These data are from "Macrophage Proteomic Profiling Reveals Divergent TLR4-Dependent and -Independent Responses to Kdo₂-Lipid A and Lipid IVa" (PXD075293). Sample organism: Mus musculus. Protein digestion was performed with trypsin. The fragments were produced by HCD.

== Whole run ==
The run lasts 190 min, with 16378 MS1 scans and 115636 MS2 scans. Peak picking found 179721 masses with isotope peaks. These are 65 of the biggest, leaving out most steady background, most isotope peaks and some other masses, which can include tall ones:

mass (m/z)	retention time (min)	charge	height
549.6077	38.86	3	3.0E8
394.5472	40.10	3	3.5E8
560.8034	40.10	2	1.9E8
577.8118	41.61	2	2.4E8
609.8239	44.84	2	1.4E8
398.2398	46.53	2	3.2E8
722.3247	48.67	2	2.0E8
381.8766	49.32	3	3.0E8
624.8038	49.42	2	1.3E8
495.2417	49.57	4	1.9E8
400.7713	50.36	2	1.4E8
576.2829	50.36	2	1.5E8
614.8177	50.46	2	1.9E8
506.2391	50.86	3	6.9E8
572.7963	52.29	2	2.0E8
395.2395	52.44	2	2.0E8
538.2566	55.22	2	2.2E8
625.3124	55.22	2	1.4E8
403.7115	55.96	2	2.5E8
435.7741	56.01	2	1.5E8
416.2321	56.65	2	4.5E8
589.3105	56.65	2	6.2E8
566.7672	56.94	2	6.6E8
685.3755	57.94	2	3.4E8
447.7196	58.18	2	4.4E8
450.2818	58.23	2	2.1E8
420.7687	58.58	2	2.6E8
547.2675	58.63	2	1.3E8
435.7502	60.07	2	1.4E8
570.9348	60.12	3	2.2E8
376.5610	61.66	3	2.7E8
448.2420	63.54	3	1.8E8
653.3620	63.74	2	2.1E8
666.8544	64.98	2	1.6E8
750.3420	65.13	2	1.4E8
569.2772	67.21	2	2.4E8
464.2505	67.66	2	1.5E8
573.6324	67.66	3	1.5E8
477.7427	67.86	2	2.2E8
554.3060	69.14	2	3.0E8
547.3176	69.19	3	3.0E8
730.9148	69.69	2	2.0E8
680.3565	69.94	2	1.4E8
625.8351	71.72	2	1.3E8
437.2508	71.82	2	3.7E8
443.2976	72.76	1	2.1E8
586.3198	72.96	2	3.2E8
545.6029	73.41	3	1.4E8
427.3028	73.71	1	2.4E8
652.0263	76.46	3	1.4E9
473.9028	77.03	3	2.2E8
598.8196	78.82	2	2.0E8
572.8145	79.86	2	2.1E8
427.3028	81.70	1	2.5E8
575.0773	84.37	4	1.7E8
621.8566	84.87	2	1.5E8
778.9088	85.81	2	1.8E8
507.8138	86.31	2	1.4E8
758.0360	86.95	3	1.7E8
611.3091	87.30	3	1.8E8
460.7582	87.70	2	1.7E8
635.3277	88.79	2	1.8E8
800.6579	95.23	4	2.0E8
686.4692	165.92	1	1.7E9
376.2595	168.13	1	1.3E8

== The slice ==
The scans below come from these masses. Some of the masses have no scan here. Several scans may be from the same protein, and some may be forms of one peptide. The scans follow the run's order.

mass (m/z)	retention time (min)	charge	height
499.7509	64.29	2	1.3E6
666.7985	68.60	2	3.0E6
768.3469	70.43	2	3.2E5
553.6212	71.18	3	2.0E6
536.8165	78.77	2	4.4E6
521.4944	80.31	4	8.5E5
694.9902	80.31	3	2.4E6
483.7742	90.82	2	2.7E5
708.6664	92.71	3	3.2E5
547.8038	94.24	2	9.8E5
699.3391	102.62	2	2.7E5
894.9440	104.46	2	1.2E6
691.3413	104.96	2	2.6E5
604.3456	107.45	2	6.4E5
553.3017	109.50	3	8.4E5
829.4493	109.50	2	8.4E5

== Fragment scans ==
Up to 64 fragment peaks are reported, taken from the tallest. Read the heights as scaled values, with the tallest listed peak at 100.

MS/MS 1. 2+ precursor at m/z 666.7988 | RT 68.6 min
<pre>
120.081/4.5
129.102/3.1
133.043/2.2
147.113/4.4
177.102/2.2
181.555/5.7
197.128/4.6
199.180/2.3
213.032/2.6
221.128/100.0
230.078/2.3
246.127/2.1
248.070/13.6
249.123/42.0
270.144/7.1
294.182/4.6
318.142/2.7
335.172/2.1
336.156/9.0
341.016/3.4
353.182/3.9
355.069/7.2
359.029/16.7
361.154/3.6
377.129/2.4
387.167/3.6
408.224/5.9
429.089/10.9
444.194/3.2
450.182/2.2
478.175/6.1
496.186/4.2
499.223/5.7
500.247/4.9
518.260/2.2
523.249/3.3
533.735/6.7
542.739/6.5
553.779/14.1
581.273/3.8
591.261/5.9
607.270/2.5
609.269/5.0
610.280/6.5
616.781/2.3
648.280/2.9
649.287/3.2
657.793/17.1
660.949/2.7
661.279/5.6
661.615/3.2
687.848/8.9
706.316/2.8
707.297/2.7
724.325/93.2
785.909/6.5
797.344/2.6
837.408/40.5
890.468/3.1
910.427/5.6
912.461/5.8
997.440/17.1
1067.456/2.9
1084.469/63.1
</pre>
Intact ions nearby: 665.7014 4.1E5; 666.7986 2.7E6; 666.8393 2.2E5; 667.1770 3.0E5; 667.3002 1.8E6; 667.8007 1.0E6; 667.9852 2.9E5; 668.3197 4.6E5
Assignment: TFSC(cam)LGGSDNFK
P(correct): 0.99
Source protein: Prostaglandin E synthase 3 (Ptges3, Q9R0Q7)
Ion assignments: a(2) = 221.128; y(7) = 724.325; y(10) = 1084.469; b(2) = 249.123; y(8) = 837.408; precursor-18^2 = 657.793; y(9) = 997.440; int. SC(cam) = 248.070; b(3) = 336.156; y(10)-18^2 = 533.735; y(10)^2 = 542.739; y(5) = 610.280; b(4)-18 = 478.175; y(3) = 408.224; b(5)-18 = 591.261; y(9)^2 = 499.223; b(5) = 609.269; y(2) = 294.182; immonium F = 120.081; y(1) = 147.113; b(4) = 496.186; a(5) = 581.273; int. SC(cam)L = 361.154; y(4) = 523.249; y(6)-18 = 649.287; y(1)-18 = 129.102; b(6)-18 = 648.280; y(7)-18 = 706.316; y(7)-17 = 707.297; b(3)-18 = 318.142; y(11)-18^2 = 607.270; int. DN = 230.078; immonium C(cam) = 133.043

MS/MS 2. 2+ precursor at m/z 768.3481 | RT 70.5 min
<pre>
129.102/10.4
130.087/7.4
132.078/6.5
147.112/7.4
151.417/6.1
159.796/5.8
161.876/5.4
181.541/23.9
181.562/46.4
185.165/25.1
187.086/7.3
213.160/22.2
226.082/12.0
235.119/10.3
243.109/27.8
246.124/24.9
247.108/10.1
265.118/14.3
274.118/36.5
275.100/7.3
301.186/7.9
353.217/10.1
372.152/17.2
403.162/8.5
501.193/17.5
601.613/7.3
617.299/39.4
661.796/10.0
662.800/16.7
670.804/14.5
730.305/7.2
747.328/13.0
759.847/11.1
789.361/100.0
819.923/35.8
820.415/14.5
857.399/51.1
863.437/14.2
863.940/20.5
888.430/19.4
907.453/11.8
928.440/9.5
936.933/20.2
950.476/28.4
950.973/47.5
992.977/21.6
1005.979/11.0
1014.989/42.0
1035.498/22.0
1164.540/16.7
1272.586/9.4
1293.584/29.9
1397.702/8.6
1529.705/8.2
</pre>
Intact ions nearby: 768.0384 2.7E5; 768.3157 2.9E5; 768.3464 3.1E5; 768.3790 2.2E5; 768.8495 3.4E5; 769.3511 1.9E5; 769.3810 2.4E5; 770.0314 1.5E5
Assignment: NQEEFVPDSDDIK
P(correct): 0.99
Source protein: Inverted formin-2 (Inf2, Q0GNC1)
Ion assignments: y(7) = 789.361; y(11) = 1293.584; b(2) = 243.109; y(9) = 1035.498; y(8) = 888.430; b(4) = 501.193; b(3) = 372.152; y(10) = 1164.540; b(6) = 747.328; b(2)-17 = 226.082; y(1)-18 = 129.102; y(1) = 147.112; y(1)-17 = 130.087; b(6)-17 = 730.305

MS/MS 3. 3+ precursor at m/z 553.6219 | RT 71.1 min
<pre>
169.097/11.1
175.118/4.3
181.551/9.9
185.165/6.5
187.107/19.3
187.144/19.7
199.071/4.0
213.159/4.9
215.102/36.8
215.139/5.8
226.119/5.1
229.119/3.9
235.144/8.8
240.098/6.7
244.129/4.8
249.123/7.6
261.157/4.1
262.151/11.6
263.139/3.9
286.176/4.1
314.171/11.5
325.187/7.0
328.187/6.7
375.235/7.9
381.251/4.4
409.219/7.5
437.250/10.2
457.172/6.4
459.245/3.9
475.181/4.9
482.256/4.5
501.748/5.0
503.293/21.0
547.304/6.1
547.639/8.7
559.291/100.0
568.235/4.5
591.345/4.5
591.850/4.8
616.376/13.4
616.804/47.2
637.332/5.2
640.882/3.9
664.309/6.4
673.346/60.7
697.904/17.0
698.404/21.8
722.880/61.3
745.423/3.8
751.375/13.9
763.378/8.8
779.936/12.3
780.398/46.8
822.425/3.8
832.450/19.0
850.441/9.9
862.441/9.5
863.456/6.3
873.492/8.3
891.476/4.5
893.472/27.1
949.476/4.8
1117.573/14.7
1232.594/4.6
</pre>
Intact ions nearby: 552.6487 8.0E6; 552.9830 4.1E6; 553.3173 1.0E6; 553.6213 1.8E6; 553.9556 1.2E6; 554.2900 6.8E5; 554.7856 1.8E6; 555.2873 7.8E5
Assignment: VDVLDPEELKSESAK
P(correct): 0.90
Source protein: Protein PBDC1 (Pbdc1, Q9D0B6)
Ion assignments: y(10)^2 = 559.291; y(13)^2 = 722.880; y(12)^2 = 673.346; y(11)^2 = 616.804; y(14)^2 = 780.398; b(2) = 215.102; a(2) = 187.107; y(10) = 1117.573; b(3) = 314.171; int. DVL = 328.187; int. VL-28 = 185.165; int. VL = 213.159; y(11) = 1232.594; y(13)^3 = 482.256; y(8) = 891.476; a(3) = 286.176; int. LD = 229.119

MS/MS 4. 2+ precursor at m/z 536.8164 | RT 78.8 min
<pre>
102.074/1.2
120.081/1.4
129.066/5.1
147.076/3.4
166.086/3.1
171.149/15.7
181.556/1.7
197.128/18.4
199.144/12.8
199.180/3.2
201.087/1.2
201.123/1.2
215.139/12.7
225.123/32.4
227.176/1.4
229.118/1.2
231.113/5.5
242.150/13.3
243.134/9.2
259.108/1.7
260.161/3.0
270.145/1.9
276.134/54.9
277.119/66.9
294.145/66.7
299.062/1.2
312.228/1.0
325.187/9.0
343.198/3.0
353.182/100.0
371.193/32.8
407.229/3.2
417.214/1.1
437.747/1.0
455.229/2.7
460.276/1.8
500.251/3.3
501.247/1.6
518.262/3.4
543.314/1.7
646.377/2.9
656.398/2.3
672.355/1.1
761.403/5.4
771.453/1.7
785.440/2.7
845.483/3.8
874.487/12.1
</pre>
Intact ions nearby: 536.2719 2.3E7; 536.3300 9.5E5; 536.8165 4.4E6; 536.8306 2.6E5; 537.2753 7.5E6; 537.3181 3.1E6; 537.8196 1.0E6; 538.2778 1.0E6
Assignment: VVLDSVKLEA
P(correct): 0.90
Source protein: Tubulin-specific chaperone A (Tbca, P48428)
Ion assignments: a(2) = 171.149; b(2) = 199.144; y(8) = 874.487; y(7) = 761.403; y(6) = 646.377; y(4) = 460.276; y(2)-18 = 201.087; b(3) = 312.228; y(8)^2 = 437.747

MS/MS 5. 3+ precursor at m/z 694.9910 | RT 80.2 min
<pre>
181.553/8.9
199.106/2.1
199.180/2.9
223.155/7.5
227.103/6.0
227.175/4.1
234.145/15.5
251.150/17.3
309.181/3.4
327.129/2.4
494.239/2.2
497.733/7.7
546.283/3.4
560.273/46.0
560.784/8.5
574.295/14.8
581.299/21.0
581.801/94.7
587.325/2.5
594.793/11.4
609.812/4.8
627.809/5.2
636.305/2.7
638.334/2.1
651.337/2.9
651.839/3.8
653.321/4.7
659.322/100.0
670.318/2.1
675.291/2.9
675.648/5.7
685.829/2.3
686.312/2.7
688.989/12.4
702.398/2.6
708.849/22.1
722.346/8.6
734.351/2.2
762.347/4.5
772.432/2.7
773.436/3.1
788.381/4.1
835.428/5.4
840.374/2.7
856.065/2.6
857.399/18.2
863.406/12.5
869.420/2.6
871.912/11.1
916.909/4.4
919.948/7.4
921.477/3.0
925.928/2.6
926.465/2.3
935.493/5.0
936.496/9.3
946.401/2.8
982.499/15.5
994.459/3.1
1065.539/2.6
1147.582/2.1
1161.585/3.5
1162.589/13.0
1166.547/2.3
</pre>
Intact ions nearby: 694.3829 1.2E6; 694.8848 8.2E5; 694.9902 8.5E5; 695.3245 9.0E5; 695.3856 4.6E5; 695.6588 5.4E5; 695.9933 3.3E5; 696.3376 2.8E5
Assignment: HLNEIDLFH(ox)C(cam)IDPNDSK
P(correct): 0.90
Source protein: Prostaglandin E synthase 3 (Ptges3, Q9R0Q7)
Ion assignments: y(5) = 560.273; b(2) = 251.150; b(8) = 982.499; y(2) = 234.145; precursor-18^3 = 688.989; b(6) = 722.346; a(2) = 223.155; b(7) = 835.428; b(12)^2 = 762.347; y(15)^2 = 916.909; y(7) = 788.381; y(6) = 675.291; int. DPN = 327.129; b(4) = 494.239

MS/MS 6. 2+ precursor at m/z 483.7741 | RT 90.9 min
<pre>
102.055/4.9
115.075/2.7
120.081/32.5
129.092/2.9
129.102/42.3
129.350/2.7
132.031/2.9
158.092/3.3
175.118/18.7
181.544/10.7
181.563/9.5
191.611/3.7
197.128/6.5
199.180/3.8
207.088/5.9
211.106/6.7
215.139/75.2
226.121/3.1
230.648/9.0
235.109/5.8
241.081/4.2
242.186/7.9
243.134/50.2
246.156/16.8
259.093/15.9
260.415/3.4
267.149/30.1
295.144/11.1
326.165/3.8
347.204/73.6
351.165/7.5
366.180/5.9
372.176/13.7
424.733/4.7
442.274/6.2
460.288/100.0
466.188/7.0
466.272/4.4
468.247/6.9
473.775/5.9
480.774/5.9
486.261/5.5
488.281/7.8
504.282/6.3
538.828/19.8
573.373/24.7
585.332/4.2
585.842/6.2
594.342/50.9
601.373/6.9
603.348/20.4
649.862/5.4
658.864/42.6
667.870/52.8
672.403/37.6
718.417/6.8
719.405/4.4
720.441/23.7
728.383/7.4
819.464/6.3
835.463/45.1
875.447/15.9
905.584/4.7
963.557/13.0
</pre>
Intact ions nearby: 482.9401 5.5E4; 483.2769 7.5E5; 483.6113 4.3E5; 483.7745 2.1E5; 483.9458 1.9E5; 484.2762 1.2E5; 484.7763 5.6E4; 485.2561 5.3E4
Assignment: FFAIEIAR
P(correct): 0.85
Alternative assignments: something unlisted (prob. 0.15)
Source protein: Protein PBDC1 (Pbdc1, Q9D0B6)
Ion assignments: y(6) = 672.403; immonium F = 120.081; a(2) = 267.149; y(1) = 175.118; y(2) = 246.156; b(2) = 295.144; y(4) = 488.281; y(5) = 601.373; y(7) = 819.464; b(3) = 366.180; immonium E = 102.055; y(1)-17 = 158.092

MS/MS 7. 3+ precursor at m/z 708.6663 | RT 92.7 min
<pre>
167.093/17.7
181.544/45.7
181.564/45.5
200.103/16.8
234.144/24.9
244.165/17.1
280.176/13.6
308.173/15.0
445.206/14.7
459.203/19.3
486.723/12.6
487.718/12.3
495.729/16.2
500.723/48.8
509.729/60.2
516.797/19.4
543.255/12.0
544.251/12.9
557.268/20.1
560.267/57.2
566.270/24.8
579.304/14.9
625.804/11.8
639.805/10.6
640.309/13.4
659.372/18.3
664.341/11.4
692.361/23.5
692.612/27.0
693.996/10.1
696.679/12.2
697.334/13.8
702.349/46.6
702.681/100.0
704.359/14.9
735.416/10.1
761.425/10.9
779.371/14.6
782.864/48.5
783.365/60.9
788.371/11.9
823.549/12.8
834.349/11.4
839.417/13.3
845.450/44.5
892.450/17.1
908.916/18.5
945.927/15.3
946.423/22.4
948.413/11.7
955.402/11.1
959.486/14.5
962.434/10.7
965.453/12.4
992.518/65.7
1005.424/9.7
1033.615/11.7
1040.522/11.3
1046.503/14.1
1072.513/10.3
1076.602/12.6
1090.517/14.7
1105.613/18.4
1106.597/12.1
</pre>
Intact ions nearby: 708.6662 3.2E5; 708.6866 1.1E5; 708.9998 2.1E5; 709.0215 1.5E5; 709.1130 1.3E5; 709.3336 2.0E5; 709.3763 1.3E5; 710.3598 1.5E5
Relative to scan 5, the neutral mass is about 41.03 Da heavier. The peaks in common include scan 5's y(2), y(5) and y(7). Moved by the same mass, divided by the ion's charge: scan 5's b(12)^2 to 782.864.
Assignment: H(cam)LNEIDLFHC(cam)IDPNDSK
P(correct): 0.65
Alternative assignments: (cam)-HLNEIDLFHC(cam)IDPNDSK (prob. 0.25)
Localization is not certain.
Source protein: Prostaglandin E synthase 3 (Ptges3, Q9R0Q7)
Ion assignments for the leading candidate: b(12)^2 M+1 = 783.365; y(5) = 560.267; b(12)^2 = 782.864; y(2) = 234.144; b(15)^2 M+1 = 946.423; y(15)^2 = 908.916; a(1) = 167.093; b(7) = 892.450; b(15)^2 = 945.927; b(2) = 308.173; y(4)-18 = 445.206; b(6) = 779.371; a(2) = 280.176; y(16)^2 = 965.453; y(7) = 788.371; y(8) = 948.413; b(5) = 664.341

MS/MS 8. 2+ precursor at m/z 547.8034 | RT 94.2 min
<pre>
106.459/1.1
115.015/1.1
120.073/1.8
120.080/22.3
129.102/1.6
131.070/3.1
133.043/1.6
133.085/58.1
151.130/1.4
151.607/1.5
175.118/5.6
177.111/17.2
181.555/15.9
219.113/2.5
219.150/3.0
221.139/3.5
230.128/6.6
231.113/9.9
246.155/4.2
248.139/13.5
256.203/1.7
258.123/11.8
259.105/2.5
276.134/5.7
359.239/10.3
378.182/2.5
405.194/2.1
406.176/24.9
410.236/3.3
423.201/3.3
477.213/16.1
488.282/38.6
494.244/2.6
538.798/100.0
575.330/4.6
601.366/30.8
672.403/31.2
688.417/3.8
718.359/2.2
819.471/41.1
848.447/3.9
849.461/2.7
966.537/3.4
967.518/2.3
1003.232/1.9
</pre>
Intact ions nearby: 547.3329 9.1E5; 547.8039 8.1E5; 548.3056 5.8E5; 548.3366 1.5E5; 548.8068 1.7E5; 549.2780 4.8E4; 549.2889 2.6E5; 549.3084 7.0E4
Compared with scan 6, the neutral mass is about 128.06 Da heavier. Shared peaks include scan 6's y(1), y(2), y(4), y(5), y(6) and y(7). Shifted by that mass: scan 6's b(2) to 423.201 (b(3) here), b(3) to 494.244 (b(4) here).
Assignment: QFFAIEIAR
P(correct): 0.99
Source protein: Protein PBDC1 (Pbdc1, Q9D0B6)
Ion assignments: precursor-18^2 = 538.798; y(7) = 819.471; y(4) = 488.282; y(6) = 672.403; y(5) = 601.366; b(3)-17 = 406.176; immonium F = 120.080; b(4)-17 = 477.213; a(2) = 248.139; b(2)-18 = 258.123; y(3) = 359.239; b(2) = 276.134; y(1) = 175.118; y(2) = 246.155; y(8) = 966.537; b(3) = 423.201; y(7)^2 = 410.236; b(4) = 494.244; int. FA = 219.113; b(2)-17 = 259.105; b(6)-18 = 718.359; b(3)-18 = 405.194

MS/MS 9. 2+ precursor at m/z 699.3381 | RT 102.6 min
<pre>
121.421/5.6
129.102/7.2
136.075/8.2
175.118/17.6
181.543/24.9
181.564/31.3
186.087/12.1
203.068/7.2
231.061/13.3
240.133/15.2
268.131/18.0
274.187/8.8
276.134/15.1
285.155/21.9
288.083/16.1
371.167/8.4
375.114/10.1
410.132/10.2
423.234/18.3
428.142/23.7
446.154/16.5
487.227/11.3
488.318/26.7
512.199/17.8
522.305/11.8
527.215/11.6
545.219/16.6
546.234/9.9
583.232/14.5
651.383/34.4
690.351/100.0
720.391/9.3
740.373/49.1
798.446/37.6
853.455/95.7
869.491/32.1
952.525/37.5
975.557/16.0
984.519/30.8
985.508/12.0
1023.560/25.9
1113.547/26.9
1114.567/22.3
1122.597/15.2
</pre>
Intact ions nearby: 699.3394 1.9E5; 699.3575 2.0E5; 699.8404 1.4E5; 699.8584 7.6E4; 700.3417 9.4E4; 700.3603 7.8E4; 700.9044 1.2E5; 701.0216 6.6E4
Assignment: DDGSAVIW(diox)VTFR
P(correct): 0.90
Source protein: Coactosin-like protein (Cotl1, Q9CQI6)
Ion assignments: y(6) = 853.455; y(5) = 740.373; y(7) = 952.525; y(8) = 1023.560; b(5)-18 = 428.142; y(3) = 423.234; y(1) = 175.118; b(6) = 545.219; b(5) = 446.154; b(3) = 288.083; b(2) = 231.061; y(4) = 522.305; b(6)-18 = 527.215; b(4) = 375.114; a(2) = 203.068

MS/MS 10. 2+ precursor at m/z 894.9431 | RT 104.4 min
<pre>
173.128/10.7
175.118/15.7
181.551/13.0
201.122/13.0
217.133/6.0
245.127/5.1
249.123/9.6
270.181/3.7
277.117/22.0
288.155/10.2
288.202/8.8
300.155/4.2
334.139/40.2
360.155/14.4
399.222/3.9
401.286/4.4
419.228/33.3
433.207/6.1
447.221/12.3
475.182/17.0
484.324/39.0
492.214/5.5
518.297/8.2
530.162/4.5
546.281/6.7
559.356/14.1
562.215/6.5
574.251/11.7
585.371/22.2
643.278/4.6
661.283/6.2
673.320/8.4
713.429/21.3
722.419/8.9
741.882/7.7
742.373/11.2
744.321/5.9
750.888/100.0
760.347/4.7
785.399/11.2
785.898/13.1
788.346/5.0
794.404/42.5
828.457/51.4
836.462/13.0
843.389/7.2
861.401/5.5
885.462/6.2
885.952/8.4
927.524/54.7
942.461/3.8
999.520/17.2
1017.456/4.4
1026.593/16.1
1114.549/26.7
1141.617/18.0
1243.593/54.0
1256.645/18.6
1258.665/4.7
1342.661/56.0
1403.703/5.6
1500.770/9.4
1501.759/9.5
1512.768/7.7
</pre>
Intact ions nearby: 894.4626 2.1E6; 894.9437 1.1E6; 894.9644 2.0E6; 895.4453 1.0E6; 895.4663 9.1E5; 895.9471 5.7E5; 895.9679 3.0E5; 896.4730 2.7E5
Assignment: FEGIVEDYNYGTLLR
P(correct): 0.99
Source protein: Protein PBDC1 (Pbdc1, Q9D0B6)
Ion assignments: y(11) = 1342.661; y(10) = 1243.593; b(3) = 334.139; y(4)-18 = 484.324; a(4) = 419.228; y(9) = 1114.549; b(2) = 277.117; y(8) = 999.520; y(1) = 175.118; y(5) = 559.356; y(7) = 836.462; b(4) = 447.221; a(2) = 249.123; y(6) = 722.419; y(2) = 288.202; y(13) = 1512.768; y(3) = 401.286; int. EGI = 300.155; int. EGIV = 399.222; int. GIV = 270.181
Probable second peptide in the scan: SLSPFDDVVDQTPVIR, charge 2, m/z 894.46; its peaks: b(2) = 201.122; b(3) = 288.155; y(5) = 585.371; y(6) = 713.429; y(7) = 828.457; b(8) = 861.401; y(8) = 927.524; y(9) = 1026.593; y(10) = 1141.617; y(11) = 1256.645; y(13) = 1500.770

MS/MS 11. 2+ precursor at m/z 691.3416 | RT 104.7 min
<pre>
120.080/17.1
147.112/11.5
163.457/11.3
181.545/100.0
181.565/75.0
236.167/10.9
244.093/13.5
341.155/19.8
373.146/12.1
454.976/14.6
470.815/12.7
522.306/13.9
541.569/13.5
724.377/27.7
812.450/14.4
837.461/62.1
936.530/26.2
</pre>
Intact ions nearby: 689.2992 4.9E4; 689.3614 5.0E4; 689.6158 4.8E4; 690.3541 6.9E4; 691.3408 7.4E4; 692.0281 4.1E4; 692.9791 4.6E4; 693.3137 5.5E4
Assignment: DDGSAVIW(ox)VTFR
P(correct): 0.40
Alternative assignments: something unlisted (prob. 0.60)
Source protein: Coactosin-like protein (Cotl1, Q9CQI6), if the peptide is right
Ion assignments: y(6) = 837.461; y(5) = 724.377; y(7) = 936.530; immonium F = 120.080; y(4) = 522.306

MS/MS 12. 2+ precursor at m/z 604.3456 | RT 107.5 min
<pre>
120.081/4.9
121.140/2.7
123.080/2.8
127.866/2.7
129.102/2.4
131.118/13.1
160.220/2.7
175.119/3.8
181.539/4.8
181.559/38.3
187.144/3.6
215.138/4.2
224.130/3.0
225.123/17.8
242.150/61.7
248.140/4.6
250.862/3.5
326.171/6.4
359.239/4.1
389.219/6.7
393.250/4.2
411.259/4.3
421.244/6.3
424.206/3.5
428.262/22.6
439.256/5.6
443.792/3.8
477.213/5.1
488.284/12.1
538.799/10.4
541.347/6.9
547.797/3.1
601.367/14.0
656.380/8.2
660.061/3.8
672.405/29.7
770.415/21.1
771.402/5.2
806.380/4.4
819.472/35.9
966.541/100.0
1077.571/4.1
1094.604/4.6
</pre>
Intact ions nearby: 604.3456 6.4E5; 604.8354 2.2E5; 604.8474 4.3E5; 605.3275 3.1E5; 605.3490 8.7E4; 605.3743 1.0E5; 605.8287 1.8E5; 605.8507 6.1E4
Against scan 8, the neutral mass is about 113.08 Da heavier. Recurring here: that scan's y(1), y(3), y(4), y(5), y(6), y(7) and y(8). Shifted by that mass: that scan's b(2) to 389.219 (b(3) here).
Assignment: IQFFAIEIAR
P(correct): 0.99
Source protein: Protein PBDC1 (Pbdc1, Q9D0B6)
Ion assignments: y(8) = 966.541; b(2) = 242.150; y(7) = 819.472; y(6) = 672.405; b(2)-17 = 225.123; y(5) = 601.367; y(4) = 488.284; y(9)-18^2 = 538.799; b(3) = 389.219; immonium F = 120.081; y(9) = 1094.604; y(3) = 359.239; y(9)-17 = 1077.571; y(1) = 175.119; y(9)^2 = 547.797

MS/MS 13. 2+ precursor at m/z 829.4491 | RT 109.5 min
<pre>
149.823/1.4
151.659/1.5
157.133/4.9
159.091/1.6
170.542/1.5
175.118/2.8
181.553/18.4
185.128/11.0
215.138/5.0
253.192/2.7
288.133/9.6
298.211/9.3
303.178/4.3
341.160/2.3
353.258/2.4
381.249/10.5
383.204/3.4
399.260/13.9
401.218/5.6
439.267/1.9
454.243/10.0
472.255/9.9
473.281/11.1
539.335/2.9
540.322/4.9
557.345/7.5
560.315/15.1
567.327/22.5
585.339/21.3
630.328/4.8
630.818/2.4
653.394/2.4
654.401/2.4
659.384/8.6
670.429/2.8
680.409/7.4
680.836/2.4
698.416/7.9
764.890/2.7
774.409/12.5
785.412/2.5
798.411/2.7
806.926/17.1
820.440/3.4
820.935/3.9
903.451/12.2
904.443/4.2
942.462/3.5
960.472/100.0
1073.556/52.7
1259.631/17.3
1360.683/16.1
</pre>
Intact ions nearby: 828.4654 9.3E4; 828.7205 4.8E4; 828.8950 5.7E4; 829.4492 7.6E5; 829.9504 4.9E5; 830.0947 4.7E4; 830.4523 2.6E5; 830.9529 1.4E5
Assignment: ALITWIGEDVSGLQR
P(correct): 0.99
Source protein: Coactosin-like protein (Cotl1, Q9CQI6)
Ion assignments: y(9) = 960.472; y(10) = 1073.556; b(5)-18 = 567.327; b(5) = 585.339; y(11) = 1259.631; y(12) = 1360.683; y(5) = 560.315; b(4) = 399.260; y(7) = 774.409; y(8) = 903.451; y(4) = 473.281; b(2) = 185.128; b(4)-18 = 381.249; int. TW = 288.133; b(3) = 298.211; y(6) = 659.384; b(6) = 698.416; a(5) = 557.345; b(6)-18 = 680.409; int. ITW = 401.218; int. IT = 215.138; a(2) = 157.133; y(2) = 303.178; precursor-17^2 = 820.935; y(9)-18 = 942.462; precursor-18^2 = 820.440; int. ITW-18 = 383.204; y(1) = 175.118; a(6) = 670.429; y(14)-17^2 = 785.412; immonium W = 159.091

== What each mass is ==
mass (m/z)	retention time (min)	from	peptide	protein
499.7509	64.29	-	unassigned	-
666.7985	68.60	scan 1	TFSC(cam)LGGSDNFK	Ptges3
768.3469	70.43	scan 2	NQEEFVPDSDDIK	Inf2
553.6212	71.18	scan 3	VDVLDPEELKSESAK	Pbdc1
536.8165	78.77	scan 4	VVLDSVKLEA	Tbca
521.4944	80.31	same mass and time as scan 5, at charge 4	HLNEIDLFH(ox)C(cam)IDPNDSK	Ptges3
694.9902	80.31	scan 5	HLNEIDLFH(ox)C(cam)IDPNDSK	Ptges3
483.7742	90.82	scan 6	FFAIEIAR	Pbdc1
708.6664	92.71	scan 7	H(cam)LNEIDLFHC(cam)IDPNDSK (site uncertain)	Ptges3
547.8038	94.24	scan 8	QFFAIEIAR	Pbdc1
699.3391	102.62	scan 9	DDGSAVIW(diox)VTFR	Cotl1
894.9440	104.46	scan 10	FEGIVEDYNYGTLLR	Pbdc1
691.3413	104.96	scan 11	DDGSAVIW(ox)VTFR (only a guess)	Cotl1, if the peptide is right
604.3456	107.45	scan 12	IQFFAIEIAR	Pbdc1
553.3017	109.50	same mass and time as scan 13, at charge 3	ALITWIGEDVSGLQR	Cotl1
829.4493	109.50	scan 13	ALITWIGEDVSGLQR	Cotl1

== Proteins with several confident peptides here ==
- Scans 1, 5 and 7: 2 peptides of Prostaglandin E synthase 3 (Ptges3, Q9R0Q7). These scans cover residues 37-65 of its 160 residues.
- Scans 3, 6, 8, 10 and 12: 5 peptides of Protein PBDC1 (Pbdc1, Q9D0B6). These scans cover residues 84-98, 108-122 and 140-149 of its 198 residues.
- Scans 9 and 13: 2 peptides of Coactosin-like protein (Cotl1, Q9CQI6). These scans cover residues 19-30 and 77-91 of its 142 residues. Scan 11 may belong here too.